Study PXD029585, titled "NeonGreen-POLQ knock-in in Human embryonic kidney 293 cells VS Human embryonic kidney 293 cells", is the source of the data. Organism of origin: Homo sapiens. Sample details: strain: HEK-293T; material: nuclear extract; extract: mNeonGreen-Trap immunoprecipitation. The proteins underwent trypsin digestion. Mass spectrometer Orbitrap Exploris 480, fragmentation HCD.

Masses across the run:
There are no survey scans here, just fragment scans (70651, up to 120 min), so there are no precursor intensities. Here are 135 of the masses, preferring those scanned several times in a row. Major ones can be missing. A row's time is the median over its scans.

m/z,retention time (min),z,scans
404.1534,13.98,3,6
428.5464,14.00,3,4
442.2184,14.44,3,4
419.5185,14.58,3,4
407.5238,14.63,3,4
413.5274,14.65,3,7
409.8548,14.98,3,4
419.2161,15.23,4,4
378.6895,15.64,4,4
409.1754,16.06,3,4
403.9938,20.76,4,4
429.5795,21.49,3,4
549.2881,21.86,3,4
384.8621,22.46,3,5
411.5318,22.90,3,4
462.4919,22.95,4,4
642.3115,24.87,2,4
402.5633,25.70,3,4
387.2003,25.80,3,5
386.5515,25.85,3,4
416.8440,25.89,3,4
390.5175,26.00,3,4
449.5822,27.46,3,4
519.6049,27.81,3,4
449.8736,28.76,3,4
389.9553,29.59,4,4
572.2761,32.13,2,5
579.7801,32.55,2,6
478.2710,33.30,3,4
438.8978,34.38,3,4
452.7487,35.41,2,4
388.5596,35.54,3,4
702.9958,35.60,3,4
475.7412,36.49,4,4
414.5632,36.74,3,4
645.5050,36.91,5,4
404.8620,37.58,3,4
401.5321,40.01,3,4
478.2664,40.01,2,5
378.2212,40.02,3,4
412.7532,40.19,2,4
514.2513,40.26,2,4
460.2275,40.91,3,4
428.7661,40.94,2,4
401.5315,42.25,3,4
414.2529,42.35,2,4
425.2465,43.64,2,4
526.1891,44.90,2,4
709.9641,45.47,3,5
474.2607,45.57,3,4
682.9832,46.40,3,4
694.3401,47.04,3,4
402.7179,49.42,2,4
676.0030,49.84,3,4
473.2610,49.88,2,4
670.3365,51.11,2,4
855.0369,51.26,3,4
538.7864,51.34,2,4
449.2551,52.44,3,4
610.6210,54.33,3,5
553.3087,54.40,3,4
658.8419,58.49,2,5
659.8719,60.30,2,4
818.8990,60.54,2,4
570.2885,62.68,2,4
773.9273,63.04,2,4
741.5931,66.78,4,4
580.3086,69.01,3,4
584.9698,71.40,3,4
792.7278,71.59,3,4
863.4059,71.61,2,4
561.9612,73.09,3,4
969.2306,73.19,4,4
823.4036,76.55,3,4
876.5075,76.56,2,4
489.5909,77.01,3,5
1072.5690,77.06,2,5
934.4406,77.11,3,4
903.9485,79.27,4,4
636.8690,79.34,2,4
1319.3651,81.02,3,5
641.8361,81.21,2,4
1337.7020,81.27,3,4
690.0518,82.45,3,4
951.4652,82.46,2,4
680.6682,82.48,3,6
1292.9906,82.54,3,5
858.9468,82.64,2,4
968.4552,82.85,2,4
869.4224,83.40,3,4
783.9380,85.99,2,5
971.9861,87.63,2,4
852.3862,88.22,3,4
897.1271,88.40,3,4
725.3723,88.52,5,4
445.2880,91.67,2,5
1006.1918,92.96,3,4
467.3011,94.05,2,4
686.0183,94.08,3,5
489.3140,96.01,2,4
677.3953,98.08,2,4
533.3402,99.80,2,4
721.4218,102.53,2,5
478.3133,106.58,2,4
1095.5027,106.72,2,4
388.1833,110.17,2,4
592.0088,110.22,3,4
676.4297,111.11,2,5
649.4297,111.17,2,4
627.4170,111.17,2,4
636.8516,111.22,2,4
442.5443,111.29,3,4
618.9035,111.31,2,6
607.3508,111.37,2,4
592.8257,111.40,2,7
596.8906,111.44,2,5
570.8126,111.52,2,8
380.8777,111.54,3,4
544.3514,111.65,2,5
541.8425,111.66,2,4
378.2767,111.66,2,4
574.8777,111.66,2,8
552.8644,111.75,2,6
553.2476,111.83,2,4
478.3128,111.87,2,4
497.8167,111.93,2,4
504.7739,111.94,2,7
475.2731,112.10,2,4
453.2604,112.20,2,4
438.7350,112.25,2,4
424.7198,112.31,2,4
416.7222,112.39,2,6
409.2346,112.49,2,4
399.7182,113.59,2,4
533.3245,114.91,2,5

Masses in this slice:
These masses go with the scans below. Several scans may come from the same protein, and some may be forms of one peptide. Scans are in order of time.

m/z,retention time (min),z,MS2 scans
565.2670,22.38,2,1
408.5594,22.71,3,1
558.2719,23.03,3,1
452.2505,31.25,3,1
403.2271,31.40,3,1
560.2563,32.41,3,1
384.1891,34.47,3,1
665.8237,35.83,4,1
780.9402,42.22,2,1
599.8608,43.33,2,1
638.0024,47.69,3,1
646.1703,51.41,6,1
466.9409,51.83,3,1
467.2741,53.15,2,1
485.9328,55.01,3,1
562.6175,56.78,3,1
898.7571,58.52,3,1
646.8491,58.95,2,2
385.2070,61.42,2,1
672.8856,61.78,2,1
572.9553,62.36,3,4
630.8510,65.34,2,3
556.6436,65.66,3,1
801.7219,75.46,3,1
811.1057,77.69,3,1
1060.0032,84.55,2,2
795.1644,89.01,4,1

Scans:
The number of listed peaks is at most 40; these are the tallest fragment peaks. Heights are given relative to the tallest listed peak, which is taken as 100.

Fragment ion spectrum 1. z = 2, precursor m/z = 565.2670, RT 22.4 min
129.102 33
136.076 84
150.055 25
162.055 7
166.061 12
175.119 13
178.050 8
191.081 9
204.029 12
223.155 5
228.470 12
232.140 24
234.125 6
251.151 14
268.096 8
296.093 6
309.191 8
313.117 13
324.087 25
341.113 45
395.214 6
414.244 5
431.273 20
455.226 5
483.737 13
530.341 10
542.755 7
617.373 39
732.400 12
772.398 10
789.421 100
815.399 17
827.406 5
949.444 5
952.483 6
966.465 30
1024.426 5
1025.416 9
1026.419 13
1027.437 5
Best hit: unknown

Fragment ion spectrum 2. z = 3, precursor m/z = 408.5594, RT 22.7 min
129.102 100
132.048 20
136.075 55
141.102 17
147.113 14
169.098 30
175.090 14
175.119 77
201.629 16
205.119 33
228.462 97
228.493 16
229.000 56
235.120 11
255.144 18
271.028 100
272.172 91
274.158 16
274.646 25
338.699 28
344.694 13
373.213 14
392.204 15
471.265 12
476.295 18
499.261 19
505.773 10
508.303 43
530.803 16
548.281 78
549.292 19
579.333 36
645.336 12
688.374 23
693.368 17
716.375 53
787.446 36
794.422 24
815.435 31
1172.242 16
Best hit: YLRDPAVHPR
Est. probability: 0.99
Runners-up: none
Protein: Nucleoporin NUP188 (NUP188, Q5SRE5)
Peak annotations: 136.075 (Y immonium), 141.102 (int PA-CO), 169.098 (int PA), 175.119 (y(1)), 205.119 (y(3)++), 235.120 (int HP), 255.144 (y(2)-NH3), 272.172 (y(2)), 274.646 (b(4)++), 338.699 (y(6)++), 392.204 (y(3)-NH3), 508.303 (y(4)), 530.803 (y(9)++), 548.281 (b(4)), 579.333 (y(5)), 645.336 (b(5)), 688.374 (a(6)), 716.375 (b(6)), 787.446 (a(7)), 815.435 (b(7))

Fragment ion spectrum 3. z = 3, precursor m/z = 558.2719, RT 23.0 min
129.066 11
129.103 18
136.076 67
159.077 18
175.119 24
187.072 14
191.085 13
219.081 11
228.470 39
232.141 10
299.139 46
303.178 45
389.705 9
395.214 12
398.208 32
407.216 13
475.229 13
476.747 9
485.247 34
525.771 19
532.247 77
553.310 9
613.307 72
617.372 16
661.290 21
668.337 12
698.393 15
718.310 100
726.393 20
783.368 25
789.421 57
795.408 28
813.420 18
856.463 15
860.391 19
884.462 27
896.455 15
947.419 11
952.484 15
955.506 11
Best hit: RQAEQLSAAGEGGDAGR
Est. probability: 0.99
Runners-up: none
Protein: RNA-binding protein PNO1 (PNO1, Q9NRX1)
Peak annotations: 129.066 (int AG), 159.077 (int SA), 175.119 (y(1)), 187.072 (int GE), 232.141 (y(2)), 303.178 (y(3)), 398.208 (b(7)-H2O++), 407.216 (b(7)++), 475.229 (y(5)), 485.247 (b(4)), 532.247 (y(6)), 613.307 (b(5)), 661.290 (y(7)), 698.393 (a(6)), 718.310 (y(8)), 726.393 (b(6)), 795.408 (b(7)-H2O), 813.420 (b(7)), 856.463 (a(8)), 860.391 (y(10)), 884.462 (b(8)), 947.419 (y(11)), 955.506 (b(9))
Likely interfering peptide: M(ox)AIDDKYSR (2+), giving 219.081 (b(2)), 553.310 (y(4)), 668.337 (y(5)), 783.368 (y(6)), 896.455 (y(7))

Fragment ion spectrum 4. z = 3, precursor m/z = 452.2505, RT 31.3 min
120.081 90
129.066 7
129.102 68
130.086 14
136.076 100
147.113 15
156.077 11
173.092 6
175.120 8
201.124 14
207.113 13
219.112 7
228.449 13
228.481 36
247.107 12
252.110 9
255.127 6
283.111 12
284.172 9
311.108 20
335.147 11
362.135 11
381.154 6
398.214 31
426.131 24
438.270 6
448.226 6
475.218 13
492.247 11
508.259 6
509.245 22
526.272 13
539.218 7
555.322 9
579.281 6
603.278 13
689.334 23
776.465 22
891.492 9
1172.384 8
Best hit: FSTKDPLQYKK
Est. probability: 0.90
Runners-up: none
Protein: Zinc finger protein 518B (ZNF518B, Q9C0D4)
Peak annotations: 120.081 (F immonium), 129.102 (y(1)-H2O), 130.086 (y(1)-NH3), 136.076 (Y immonium), 147.113 (y(1)), 207.113 (a(2)), 438.270 (y(3)), 579.281 (b(5)), 776.465 (y(6)), 891.492 (y(7))
Likely interfering peptide: M(ox)YDLQYQGGHK (3+), giving 284.172 (y(2)), 311.108 (b(2)), 398.214 (y(4)), 426.131 (b(3)), 526.272 (y(5)), 539.218 (b(4)), 689.334 (y(6))

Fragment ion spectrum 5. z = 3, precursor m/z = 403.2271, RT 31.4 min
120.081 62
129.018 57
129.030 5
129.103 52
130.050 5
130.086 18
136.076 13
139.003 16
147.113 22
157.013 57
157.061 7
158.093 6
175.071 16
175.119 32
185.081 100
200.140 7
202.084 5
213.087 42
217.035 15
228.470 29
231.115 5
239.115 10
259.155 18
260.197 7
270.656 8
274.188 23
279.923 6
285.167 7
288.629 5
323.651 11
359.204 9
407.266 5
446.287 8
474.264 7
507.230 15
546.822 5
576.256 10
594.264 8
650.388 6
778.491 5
Best hit: DSNLKDKFIK
Est. probability: 0.99
Runners-up: none
Protein: ALK and LTK ligand 1 (ALKAL1, Q6UXT8)
Peak annotations: 120.081 (F immonium), 129.103 (y(1)-H2O), 130.086 (y(1)-NH3), 147.113 (y(1)), 175.071 (a(2)), 260.197 (y(2)), 407.266 (y(3)), 446.287 (y(7)++), 546.822 (y(9)++), 650.388 (y(5))

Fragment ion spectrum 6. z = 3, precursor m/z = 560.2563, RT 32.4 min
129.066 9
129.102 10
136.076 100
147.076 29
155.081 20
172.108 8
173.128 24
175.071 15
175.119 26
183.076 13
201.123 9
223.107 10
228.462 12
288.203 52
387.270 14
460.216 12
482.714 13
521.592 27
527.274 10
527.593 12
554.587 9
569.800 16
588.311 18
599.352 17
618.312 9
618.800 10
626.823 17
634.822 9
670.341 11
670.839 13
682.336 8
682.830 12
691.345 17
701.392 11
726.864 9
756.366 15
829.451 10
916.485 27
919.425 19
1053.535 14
Best hit: QAENGERAGS(ph)PDVLR
Est. probability: 0.95
Runners-up: none
Protein: Zinc finger protein 740 (ZNF740, Q8NDX6)
Peak annotations: 172.108 (a(2)), 175.119 (y(1)), 183.076 (b(2)-NH3), 288.203 (y(2)), 387.270 (y(3)), 527.593 (parent-H3PO4+++), 569.800 (y(11)-H3PO4++), 599.352 (y(5)), 626.823 (y(12)-H3PO4++), 691.345 (y(13)-H3PO4++), 726.864 (y(14)-H3PO4++)

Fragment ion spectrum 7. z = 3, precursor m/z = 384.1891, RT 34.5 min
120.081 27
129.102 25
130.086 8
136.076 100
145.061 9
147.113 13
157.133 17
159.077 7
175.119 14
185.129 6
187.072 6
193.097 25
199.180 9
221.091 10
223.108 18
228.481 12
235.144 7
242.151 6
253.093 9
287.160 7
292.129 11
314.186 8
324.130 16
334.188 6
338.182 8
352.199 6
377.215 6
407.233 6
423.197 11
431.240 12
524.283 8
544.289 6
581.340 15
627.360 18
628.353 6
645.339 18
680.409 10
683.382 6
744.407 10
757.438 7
Best hit: SGESYPVHFK
Est. probability: 0.90
Runners-up: none
Protein: Zinc finger protein 644 (ZNF644, Q9H582)
Peak annotations: 120.081 (F immonium), 129.102 (y(1)-H2O), 130.086 (y(1)-NH3), 136.076 (Y immonium), 145.061 (b(2)), 147.113 (y(1)), 314.186 (y(5)++), 334.188 (int PVH), 431.240 (y(3)), 627.360 (y(5))

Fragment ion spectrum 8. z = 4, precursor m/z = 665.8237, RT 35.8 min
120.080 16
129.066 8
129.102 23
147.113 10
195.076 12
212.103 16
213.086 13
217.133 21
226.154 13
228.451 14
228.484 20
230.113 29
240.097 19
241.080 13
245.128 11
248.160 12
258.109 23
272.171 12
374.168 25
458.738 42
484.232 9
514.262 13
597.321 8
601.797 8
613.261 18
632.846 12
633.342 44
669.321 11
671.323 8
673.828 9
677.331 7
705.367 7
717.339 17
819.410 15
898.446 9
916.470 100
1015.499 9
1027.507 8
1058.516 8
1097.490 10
Best hit: QEPFEPKEEISGSGTQPGGAKEETK
Est. probability: 0.90
Runners-up: none
Protein: Zinc finger and BTB domain-containing protein 9 (ZBTB9, Q96C00)
Peak annotations: 120.080 (F immonium), 129.066 (int GA), 129.102 (y(1)-H2O), 147.113 (y(1)), 212.103 (int PGG), 217.133 (int PF-CO), 226.154 (int PK), 230.113 (a(2)), 240.097 (b(2)-H2O), 241.080 (b(2)-NH3), 245.128 (int PF), 248.160 (y(2)), 258.109 (b(2)), 374.168 (int EPF), 458.738 (y(9)++), 484.232 (b(8)-H2O++), 514.262 (y(10)-NH3++), 597.321 (int PKEEI), 601.797 (y(12)++), 613.261 (b(5)-H2O), 673.828 (y(14)++), 677.331 (y(20)+++), 705.367 (y(6)), 717.339 (y(15)++), 819.410 (y(8)), 898.446 (y(9)-H2O), 916.470 (y(9)), 1015.499 (y(20)++), 1027.507 (y(10)-NH3), 1097.490 (b(9)-NH3)

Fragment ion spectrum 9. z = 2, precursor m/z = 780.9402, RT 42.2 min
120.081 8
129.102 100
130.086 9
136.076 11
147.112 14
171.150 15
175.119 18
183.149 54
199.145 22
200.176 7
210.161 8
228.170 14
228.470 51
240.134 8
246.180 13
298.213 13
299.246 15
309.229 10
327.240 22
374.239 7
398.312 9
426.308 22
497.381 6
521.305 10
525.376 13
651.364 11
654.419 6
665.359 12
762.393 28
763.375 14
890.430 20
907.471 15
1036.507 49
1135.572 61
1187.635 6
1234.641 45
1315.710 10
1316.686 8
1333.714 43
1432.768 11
Best hit: KVVVVEQNGSFQVK
Est. probability: 0.99
Runners-up: none
Protein: Zinc finger protein 740 (ZNF740, Q8NDX6)
Peak annotations: 120.081 (F immonium), 129.102 (y(1)-H2O), 130.086 (y(1)-NH3), 147.112 (y(1)), 171.150 (int VV-CO), 199.145 (int VV), 200.176 (a(2)), 210.161 (b(2)-H2O), 228.170 (b(2)), 246.180 (y(2)), 298.213 (int VVV), 299.246 (a(3)), 309.229 (b(3)-H2O), 327.240 (b(3)), 374.239 (y(3)), 398.312 (a(4)), 426.308 (b(4)), 497.381 (a(5)), 521.305 (y(4)), 525.376 (b(5)), 654.419 (b(6)), 665.359 (y(6)), 890.430 (y(8)-NH3), 907.471 (y(8)), 1036.507 (y(9)), 1135.572 (y(10)), 1187.635 (b(11)), 1234.641 (y(11)), 1315.710 (b(12)), 1316.686 (y(12)-NH3), 1333.714 (y(12)), 1432.768 (y(13))

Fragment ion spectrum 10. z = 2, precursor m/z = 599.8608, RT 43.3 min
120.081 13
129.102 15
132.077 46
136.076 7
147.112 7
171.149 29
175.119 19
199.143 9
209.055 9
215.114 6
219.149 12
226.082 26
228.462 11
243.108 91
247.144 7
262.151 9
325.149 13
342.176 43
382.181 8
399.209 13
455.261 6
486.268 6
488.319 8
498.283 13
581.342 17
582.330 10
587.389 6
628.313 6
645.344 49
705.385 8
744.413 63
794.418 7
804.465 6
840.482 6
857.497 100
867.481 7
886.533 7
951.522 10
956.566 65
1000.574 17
Best hit: VVNGTQQLVLK
Est. probability: 0.90
Runners-up: none
Protein: Zinc finger protein 518B (ZNF518B, Q9C0D4)
Peak annotations: 129.102 (y(1)-H2O), 147.112 (y(1)), 171.149 (a(2)), 199.143 (b(2)), 886.533 (y(8)), 1000.574 (y(9))
Likely interfering peptide: NQVLVFVHSR (2+), giving 175.119 (y(1)), 243.108 (b(2)), 262.151 (y(2)), 342.176 (b(3)), 399.209 (y(3)), 455.261 (b(4)), 645.344 (y(5)), 744.413 (y(6)), 857.497 (y(7)), 956.566 (y(8))

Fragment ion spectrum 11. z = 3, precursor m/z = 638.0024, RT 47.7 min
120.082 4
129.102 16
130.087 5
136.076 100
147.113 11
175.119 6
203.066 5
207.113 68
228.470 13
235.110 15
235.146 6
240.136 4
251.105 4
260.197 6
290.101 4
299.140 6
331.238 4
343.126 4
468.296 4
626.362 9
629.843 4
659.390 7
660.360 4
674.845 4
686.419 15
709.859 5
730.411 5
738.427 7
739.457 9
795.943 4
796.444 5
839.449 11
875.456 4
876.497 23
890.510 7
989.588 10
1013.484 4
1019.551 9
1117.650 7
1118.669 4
Best hit: AYSDSASLQIHLSAHAIK
Est. probability: 0.99
Runners-up: none
Protein: Zinc finger protein 362 (ZNF362, Q5T0B9)
Peak annotations: 129.102 (y(1)-H2O), 130.087 (y(1)-NH3), 136.076 (Y immonium), 147.113 (y(1)), 203.066 (int SD), 207.113 (a(2)), 235.110 (b(2)), 251.105 (int YS), 260.197 (y(2)), 290.101 (int SDS), 331.238 (y(3)), 468.296 (y(4)), 626.362 (y(6)), 659.390 (y(12)++), 738.427 (y(14)++), 739.457 (y(7)), 795.943 (y(15)++), 796.444 (y(15)++ isotope), 839.449 (y(16)++), 876.497 (y(8)), 989.588 (y(9)), 1117.650 (y(10))

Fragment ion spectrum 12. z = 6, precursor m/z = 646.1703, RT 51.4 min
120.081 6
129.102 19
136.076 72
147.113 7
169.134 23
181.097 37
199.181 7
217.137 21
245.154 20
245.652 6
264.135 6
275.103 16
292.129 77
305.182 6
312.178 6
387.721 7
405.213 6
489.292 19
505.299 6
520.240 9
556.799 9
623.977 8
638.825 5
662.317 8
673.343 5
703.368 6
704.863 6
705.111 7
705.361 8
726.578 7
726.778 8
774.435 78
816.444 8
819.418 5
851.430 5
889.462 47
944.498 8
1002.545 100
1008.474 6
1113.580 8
Best hit: LMLLEKDVNPGGKEETPGQRPAVTETHQLAELNEK
Est. probability: 0.60
Runners-up: none
Protein: Serine/arginine repetitive matrix protein 2 (SRRM2, Q9UQ35), if the peptide is right
Peak annotations: 129.102 (y(1)-H2O), 147.113 (y(1)), 217.137 (a(2)), 703.368 (y(6)), 816.444 (y(7)), 944.498 (y(8))

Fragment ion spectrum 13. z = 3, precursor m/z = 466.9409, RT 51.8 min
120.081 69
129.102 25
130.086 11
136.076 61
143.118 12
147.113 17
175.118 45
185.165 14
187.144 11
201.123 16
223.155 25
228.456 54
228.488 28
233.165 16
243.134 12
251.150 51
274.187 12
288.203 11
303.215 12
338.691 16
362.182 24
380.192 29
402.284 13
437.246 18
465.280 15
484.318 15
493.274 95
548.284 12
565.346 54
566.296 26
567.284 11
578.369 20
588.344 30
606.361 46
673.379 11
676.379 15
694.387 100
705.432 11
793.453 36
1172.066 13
Best hit: HLELLVEYVRK
Est. probability: 0.99
Runners-up: none
Protein: Ubiquinol-cytochrome c reductase complex assembly factor 1 (UQCC1, Q9NVA1)
Peak annotations: 129.102 (y(1)-H2O), 130.086 (y(1)-NH3), 136.076 (Y immonium), 147.113 (y(1)), 223.155 (a(2)), 243.134 (int LE), 251.150 (b(2)), 303.215 (y(2)), 338.691 (y(5)-H2O++), 362.182 (b(3)-H2O), 380.192 (b(3)), 402.284 (y(3)), 465.280 (a(4)), 493.274 (b(4)), 548.284 (int EYVR), 565.346 (y(4)), 578.369 (a(5)), 588.344 (b(5)-H2O), 606.361 (b(5)), 676.379 (y(5)-H2O), 694.387 (y(5)), 705.432 (b(6)), 793.453 (y(6))

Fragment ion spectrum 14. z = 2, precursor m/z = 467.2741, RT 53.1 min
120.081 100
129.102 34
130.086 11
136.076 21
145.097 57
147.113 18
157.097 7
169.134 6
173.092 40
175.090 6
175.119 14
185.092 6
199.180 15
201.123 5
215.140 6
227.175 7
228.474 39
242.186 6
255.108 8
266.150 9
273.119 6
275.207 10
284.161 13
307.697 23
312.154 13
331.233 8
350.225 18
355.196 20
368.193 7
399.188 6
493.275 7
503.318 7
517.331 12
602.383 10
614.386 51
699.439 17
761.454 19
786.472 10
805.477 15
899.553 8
Best hit: TAFPSVALK
Est. probability: 0.99
Runners-up: none
Protein: Zinc finger protein 518B (ZNF518B, Q9C0D4)
Peak annotations: 120.081 (F immonium), 129.102 (y(1)-H2O), 130.086 (y(1)-NH3), 145.097 (a(2)), 147.113 (y(1)), 157.097 (int PS-CO), 173.092 (b(2)), 185.092 (int PS), 242.186 (y(2)-H2O), 266.150 (int PSV-H2O), 284.161 (int PSV), 307.697 (y(6)++), 331.233 (y(3)), 355.196 (int PSVA), 517.331 (y(5)), 614.386 (y(6)), 761.454 (y(7))
Likely interfering peptide: NGTLILSPVDIKK (3+), giving 273.119 (b(3)), 275.207 (y(2)), 503.318 (y(4)), 602.383 (y(5)), 699.439 (y(6)), 786.472 (y(7)), 899.553 (y(8))

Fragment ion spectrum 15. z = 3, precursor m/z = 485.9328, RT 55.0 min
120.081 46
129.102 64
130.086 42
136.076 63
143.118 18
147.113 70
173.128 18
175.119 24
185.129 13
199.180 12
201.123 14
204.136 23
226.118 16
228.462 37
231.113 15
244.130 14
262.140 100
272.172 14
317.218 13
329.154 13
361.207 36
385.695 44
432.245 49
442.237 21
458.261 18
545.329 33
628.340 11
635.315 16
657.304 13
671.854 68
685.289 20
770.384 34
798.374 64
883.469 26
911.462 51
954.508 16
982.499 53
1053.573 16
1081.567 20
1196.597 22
Best hit: ISDRYYLLAVDK
Est. probability: 0.99
Runners-up: none
Protein: LIM/homeobox protein Lhx2 (LHX2, P50458) (or a close relative)
Peak annotations: 129.102 (y(1)-H2O), 130.086 (y(1)-NH3), 136.076 (Y immonium), 147.113 (y(1)), 173.128 (a(2)), 185.129 (int LA), 201.123 (b(2)), 244.130 (y(2)-H2O), 262.140 (y(2)), 361.207 (y(3)), 432.245 (y(4)), 545.329 (y(5)), 628.340 (y(10)++), 635.315 (b(5)), 671.854 (y(11)++), 770.384 (a(6)), 798.374 (b(6)), 883.469 (a(7)), 911.462 (b(7))

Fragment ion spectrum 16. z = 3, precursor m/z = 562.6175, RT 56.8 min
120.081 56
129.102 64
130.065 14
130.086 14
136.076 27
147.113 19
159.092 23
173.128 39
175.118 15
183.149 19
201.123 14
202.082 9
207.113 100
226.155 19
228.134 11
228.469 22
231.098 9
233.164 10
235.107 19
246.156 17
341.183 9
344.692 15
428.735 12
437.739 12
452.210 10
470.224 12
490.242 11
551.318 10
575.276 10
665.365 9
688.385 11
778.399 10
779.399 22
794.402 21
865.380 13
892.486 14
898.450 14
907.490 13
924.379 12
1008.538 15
Best hit: SFINSETIEDFQKK
Est. probability: 0.90
Runners-up: none
Protein: Zinc finger protein 518B (ZNF518B, Q9C0D4)
Peak annotations: 120.081 (F immonium), 129.102 (y(1)-H2O), 130.086 (y(1)-NH3), 147.113 (y(1)), 207.113 (a(2)), 235.107 (b(2)), 665.365 (y(5)), 794.402 (y(6)), 907.490 (y(7)), 1008.538 (y(8))

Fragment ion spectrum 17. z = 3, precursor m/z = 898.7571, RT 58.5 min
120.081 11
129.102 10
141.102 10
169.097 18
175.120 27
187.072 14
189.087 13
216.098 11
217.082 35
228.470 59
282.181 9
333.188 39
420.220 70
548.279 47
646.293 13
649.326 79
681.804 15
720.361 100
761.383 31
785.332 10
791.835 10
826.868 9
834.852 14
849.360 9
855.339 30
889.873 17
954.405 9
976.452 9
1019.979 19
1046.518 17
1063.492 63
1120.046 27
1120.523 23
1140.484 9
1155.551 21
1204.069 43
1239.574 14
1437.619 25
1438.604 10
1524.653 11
Best hit: SEAPAISSAIDRGDTETTMPSISSDR
Est. probability: 0.90
Runners-up: none
Protein: LIM/homeobox protein Lhx2 (LHX2, P50458)
Peak annotations: 175.120 (y(1)), 189.087 (a(2)), 217.082 (b(2)), 282.181 (int PAI), 761.383 (y(7)), 826.868 (y(15)++), 976.452 (y(18)++), 1019.979 (y(19)++), 1063.492 (y(20)++), 1120.046 (y(21)++), 1155.551 (y(22)++), 1204.069 (y(23)++), 1239.574 (y(24)++)

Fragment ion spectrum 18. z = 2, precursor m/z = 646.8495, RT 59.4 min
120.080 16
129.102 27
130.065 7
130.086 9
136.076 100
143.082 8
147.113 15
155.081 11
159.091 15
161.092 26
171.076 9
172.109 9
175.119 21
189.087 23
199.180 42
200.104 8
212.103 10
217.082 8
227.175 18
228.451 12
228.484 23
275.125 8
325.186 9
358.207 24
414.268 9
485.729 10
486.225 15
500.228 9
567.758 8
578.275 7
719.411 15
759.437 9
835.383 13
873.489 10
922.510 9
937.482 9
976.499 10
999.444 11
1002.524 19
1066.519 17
Best hit: IIEAM(ox)GFTGPLK
Est. probability: 0.90
Runners-up: none
Protein: Ubiquinol-cytochrome c reductase complex assembly factor 1 (UQCC1, Q9NVA1)
Peak annotations: 120.080 (F immonium), 129.102 (y(1)-H2O), 130.086 (y(1)-NH3), 147.113 (y(1)), 199.180 (a(2)), 227.175 (b(2)), 414.268 (y(4)), 719.411 (y(7)), 873.489 (y(9)-CH4SO), 937.482 (y(9)), 1002.524 (y(10)-CH4SO), 1066.519 (y(10))

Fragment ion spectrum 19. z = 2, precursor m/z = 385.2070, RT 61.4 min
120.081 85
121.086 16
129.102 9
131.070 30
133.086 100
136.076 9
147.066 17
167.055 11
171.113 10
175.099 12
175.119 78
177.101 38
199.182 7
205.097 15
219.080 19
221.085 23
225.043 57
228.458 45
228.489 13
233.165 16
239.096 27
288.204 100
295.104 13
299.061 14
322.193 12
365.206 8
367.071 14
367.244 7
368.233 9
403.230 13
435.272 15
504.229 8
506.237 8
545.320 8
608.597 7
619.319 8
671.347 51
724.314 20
Best hit: no reliable match

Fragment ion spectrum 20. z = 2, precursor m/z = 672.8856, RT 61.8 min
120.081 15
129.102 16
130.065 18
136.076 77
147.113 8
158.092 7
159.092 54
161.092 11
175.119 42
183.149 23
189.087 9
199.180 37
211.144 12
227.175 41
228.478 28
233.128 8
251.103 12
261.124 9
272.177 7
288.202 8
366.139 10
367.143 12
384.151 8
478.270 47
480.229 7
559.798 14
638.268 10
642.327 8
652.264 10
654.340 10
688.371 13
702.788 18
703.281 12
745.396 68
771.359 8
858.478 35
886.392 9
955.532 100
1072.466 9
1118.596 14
Best hit: LLYPLGGQTNLR
Est. probability: 0.99
Runners-up: none
Protein: Nucleoporin NUP188 (NUP188, Q5SRE5)
Peak annotations: 136.076 (Y immonium), 158.092 (y(1)-NH3), 175.119 (y(1)), 183.149 (int PL-CO), 199.180 (a(2)), 211.144 (int PL), 227.175 (b(2)), 233.128 (int YP-CO), 261.124 (int YP), 288.202 (y(2)), 478.270 (y(9)++), 559.798 (y(10)++), 688.371 (y(6)), 745.396 (y(7)), 858.478 (y(8)), 955.532 (y(9)), 1118.596 (y(10))

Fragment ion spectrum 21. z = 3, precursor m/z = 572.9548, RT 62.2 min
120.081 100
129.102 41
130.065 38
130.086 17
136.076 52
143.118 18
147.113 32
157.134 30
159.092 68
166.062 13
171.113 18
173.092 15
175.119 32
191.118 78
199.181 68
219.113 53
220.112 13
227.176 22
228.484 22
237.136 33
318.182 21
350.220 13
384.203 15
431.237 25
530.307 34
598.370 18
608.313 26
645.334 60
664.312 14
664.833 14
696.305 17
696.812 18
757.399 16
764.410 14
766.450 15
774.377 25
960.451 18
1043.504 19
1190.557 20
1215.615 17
Best hit: IIVHFM(ox)WEDVQQR
Est. probability: 0.99
Runners-up: none
Protein: Ubiquinol-cytochrome c reductase complex assembly factor 1 (UQCC1, Q9NVA1)
Peak annotations: 120.081 (F immonium), 159.092 (W immonium), 175.119 (y(1)), 199.181 (a(2)), 227.176 (b(2)), 237.136 (int VH), 350.220 (int IVH), 384.203 (int VHF), 431.237 (y(3)), 530.307 (y(4)), 645.334 (y(5)), 664.312 (y(10)-CH4SO++), 696.305 (y(10)++), 696.812 (y(10)++ isotope), 757.399 (b(6)), 774.377 (y(6)), 960.451 (y(7)), 1190.557 (y(9)-CH4SO)

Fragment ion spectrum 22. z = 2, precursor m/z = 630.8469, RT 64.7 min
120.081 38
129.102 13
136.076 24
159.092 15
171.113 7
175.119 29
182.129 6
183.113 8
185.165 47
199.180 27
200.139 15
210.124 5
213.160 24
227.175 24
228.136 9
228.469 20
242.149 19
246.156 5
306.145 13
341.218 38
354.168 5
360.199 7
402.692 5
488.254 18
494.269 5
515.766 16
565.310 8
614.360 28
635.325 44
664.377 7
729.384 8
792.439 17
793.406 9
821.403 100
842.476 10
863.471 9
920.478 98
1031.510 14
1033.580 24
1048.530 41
Best hit: VLQVWFQNAR
Est. probability: 0.65
Runners-up: VIQVWFQNAR (0.30)
The sequence fits with Ile and with Leu.
Protein: LIM/homeobox protein Lhx2 (LHX2, P50458) (or a close relative)
Peak annotations (top candidate): 120.081 (F immonium), 159.092 (W immonium), 175.119 (y(1)), 185.165 (a(2)), 200.139 (int QV-CO), 213.160 (b(2)), 228.136 (int QV), 242.149 (int LQ), 246.156 (y(2)), 341.218 (b(3)), 360.199 (y(3)), 402.692 (y(6)-NH3++), 488.254 (y(4)), 635.325 (y(5)), 821.403 (y(6)), 920.478 (y(7)), 1031.510 (y(8)-NH3), 1048.530 (y(8))
Likely interfering peptide: LLLGAGAVAYGVR (2+), giving 227.175 (b(2)), 494.269 (y(4)), 565.310 (y(5)), 664.377 (y(6)), 792.439 (y(8)), 863.471 (y(9)), 1033.580 (y(11))

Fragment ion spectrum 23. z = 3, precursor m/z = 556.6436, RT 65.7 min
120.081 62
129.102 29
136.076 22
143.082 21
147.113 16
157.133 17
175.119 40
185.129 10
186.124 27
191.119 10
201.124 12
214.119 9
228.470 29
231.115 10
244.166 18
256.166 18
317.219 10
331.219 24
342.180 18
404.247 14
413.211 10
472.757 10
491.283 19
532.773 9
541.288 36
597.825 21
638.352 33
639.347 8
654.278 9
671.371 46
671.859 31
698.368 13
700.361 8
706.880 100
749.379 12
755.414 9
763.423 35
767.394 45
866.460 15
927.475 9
Best hit: AAIAFLHALWQDRR
Est. probability: 0.99
Runners-up: none
Protein: Nucleoporin NUP188 (NUP188, Q5SRE5)
Peak annotations: 120.081 (F immonium), 143.082 (b(2)), 157.133 (int AI-CO), 175.119 (y(1)), 185.129 (int AI), 256.166 (b(3)), 331.219 (y(2)), 472.757 (y(7)++), 532.773 (y(8)-NH3++), 541.288 (y(8)++), 597.825 (y(9)++), 671.371 (y(10)++), 698.368 (y(11)-NH3++), 706.880 (y(11)++), 763.423 (y(12)++), 927.475 (y(7)-NH3)
Likely interfering peptide: NVQAEEMVEFSSGLK (3+), giving 147.113 (y(1)), 214.119 (b(2)), 317.219 (y(3)), 342.180 (b(3)), 404.247 (y(4)), 413.211 (b(4)), 491.283 (y(5)), 638.352 (y(6)), 767.394 (y(7)), 866.460 (y(8))

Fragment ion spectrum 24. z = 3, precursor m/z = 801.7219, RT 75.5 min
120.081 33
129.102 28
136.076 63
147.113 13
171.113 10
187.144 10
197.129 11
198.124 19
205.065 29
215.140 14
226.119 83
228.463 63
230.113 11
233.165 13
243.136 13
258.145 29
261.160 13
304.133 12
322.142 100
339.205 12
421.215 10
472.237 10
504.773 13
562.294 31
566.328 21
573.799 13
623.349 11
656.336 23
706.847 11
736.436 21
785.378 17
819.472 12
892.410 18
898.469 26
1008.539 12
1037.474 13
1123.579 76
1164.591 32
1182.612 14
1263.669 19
Best hit: ITQETFGDYPQPQLEFAQYK
Est. probability: 0.90
Runners-up: none
Protein: Centromere protein N (CENPN, Q96H22)
Peak annotations: 120.081 (F immonium), 129.102 (y(1)-H2O), 136.076 (Y immonium), 147.113 (y(1)), 187.144 (a(2)), 197.129 (b(2)-H2O), 215.140 (b(2)), 339.205 (int PQL), 472.237 (b(4)), 562.294 (y(9)++), 656.336 (y(5)), 785.378 (y(6)), 892.410 (b(8)), 898.469 (y(7)), 1123.579 (y(9))

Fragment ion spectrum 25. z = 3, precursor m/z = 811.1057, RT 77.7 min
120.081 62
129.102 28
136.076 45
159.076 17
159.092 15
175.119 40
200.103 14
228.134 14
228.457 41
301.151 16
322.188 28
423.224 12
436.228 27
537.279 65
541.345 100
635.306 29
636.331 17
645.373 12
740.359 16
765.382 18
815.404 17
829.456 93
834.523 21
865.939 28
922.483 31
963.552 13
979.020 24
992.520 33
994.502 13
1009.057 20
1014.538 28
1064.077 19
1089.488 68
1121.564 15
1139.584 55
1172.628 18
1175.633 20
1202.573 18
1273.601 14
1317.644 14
Best hit: RSALIPPVEETVFYPSPYPIR
Est. probability: 0.90
Runners-up: none
Protein: Presenilin-associated rhomboid-like protein, mitochondrial (PARL, Q9H300)
Peak annotations: 120.081 (F immonium), 136.076 (Y immonium), 159.076 (int SA), 175.119 (y(1)), 423.224 (int PPVE), 541.345 (b(5)), 645.373 (y(5)), 829.456 (y(7)), 834.523 (b(8)), 963.552 (b(9)), 992.520 (y(8)), 1121.564 (y(9)-H2O), 1139.584 (y(9)), 1175.633 (b(11)-H2O)

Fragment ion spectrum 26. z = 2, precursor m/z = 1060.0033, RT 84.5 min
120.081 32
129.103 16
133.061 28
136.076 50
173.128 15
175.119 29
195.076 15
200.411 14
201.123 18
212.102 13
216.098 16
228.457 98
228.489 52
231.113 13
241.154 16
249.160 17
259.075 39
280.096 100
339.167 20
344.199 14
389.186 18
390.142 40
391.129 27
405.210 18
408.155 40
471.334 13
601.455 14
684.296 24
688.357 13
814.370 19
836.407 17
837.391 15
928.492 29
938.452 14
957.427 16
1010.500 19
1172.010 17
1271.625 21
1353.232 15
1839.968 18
Best hit: unknown

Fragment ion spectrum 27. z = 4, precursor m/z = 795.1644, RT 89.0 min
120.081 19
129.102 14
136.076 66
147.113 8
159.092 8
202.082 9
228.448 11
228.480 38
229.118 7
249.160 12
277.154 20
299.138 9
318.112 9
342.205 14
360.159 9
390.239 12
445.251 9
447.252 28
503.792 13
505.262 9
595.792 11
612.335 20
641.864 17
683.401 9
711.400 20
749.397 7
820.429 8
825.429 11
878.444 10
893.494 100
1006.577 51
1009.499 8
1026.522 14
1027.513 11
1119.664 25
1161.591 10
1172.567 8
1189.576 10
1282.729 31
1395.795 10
Best hit: GRGPLMVNSNYYAMDLLYILPTHIQAAR
Est. probability: 0.90
Runners-up: none
Protein: Carnitine O-palmitoyltransferase 1, liver isoform (CPT1A, P50416)
Peak annotations: 136.076 (Y immonium), 202.082 (int NS), 229.118 (int DL), 249.160 (int LY-CO), 277.154 (int LY), 318.112 (int AMD), 360.159 (int MDL), 390.239 (int LLY), 445.251 (y(4)), 447.252 (y(8)++), 503.792 (y(9)++), 505.262 (int DLLY), 612.335 (b(6)), 641.864 (y(11)++), 683.401 (a(7)), 711.400 (b(7)), 825.429 (b(8)), 893.494 (y(8)), 1006.577 (y(9)), 1009.499 (b(10)-NH3), 1026.522 (b(10)), 1119.664 (y(10)), 1172.567 (b(11)-NH3), 1189.576 (b(11)), 1282.729 (y(11)), 1395.795 (y(12))

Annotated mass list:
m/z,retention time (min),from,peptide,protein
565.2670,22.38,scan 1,unknown,-
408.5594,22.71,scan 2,YLRDPAVHPR,NUP188
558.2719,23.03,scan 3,RQAEQLSAAGEGGDAGR,PNO1
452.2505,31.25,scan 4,FSTKDPLQYKK,ZNF518B
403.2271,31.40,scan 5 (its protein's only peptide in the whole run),DSNLKDKFIK,ALKAL1 (rests on one peptide)
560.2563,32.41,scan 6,QAENGERAGS(ph)PDVLR,ZNF740
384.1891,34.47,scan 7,SGESYPVHFK,ZNF644
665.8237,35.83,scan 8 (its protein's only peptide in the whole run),QEPFEPKEEISGSGTQPGGAKEETK,ZBTB9 (rests on one peptide)
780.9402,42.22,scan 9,KVVVVEQNGSFQVK,ZNF740
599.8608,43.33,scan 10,VVNGTQQLVLK,ZNF518B
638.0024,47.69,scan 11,AYSDSASLQIHLSAHAIK,ZNF362
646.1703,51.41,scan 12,LMLLEKDVNPGGKEETPGQRPAVTETHQLAELNEK (uncertain),"SRRM2, if the peptide is right"
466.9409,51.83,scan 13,HLELLVEYVRK,UQCC1
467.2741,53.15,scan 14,TAFPSVALK,ZNF518B
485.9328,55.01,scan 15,ISDRYYLLAVDK,LHX2 (or a close relative)
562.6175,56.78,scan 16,SFINSETIEDFQKK,ZNF518B
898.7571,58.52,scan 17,SEAPAISSAIDRGDTETTMPSISSDR,LHX2
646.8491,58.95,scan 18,IIEAM(ox)GFTGPLK,UQCC1
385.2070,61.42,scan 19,unknown,-
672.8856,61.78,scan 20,LLYPLGGQTNLR,NUP188
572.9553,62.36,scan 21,IIVHFM(ox)WEDVQQR,UQCC1
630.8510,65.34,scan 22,VLQVWFQNAR (I or L uncertain),LHX2 (or a close relative)
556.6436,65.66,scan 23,AAIAFLHALWQDRR,NUP188
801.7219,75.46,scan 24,ITQETFGDYPQPQLEFAQYK,CENPN
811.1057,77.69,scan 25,RSALIPPVEETVFYPSPYPIR,PARL
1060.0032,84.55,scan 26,unknown,-
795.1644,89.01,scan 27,GRGPLMVNSNYYAMDLLYILPTHIQAAR,CPT1A

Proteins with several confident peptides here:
- Scans 2, 20 and 23: 3 peptides of Nucleoporin NUP188 (NUP188, Q5SRE5). These scans cover residues 501-512, 983-996 and 1669-1678 of its 1749 residues.
- Scans 4, 10, 14 and 16: 4 peptides of Zinc finger protein 518B (ZNF518B, Q9C0D4). These scans cover residues 142-152, 352-362, 453-466 and 474-482 of its 1074 residues.
- Scans 6 and 9: 2 peptides of Zinc finger protein 740 (ZNF740, Q8NDX6). These scans cover residues 35-49 and 83-96 of its 193 residues.
- Scans 13, 18 and 21: 3 peptides of Ubiquinol-cytochrome c reductase complex assembly factor 1 (UQCC1, Q9NVA1). These scans cover residues 96-107, 174-186 and 244-254 of its 299 residues.
- Scans 15, 17 and 22: 3 peptides of LIM/homeobox protein Lhx2 (LHX2, P50458). These scans cover residues 24-49, 60-71 and 309-318 of its 406 residues. 2 of the peptides could also come from a close relative.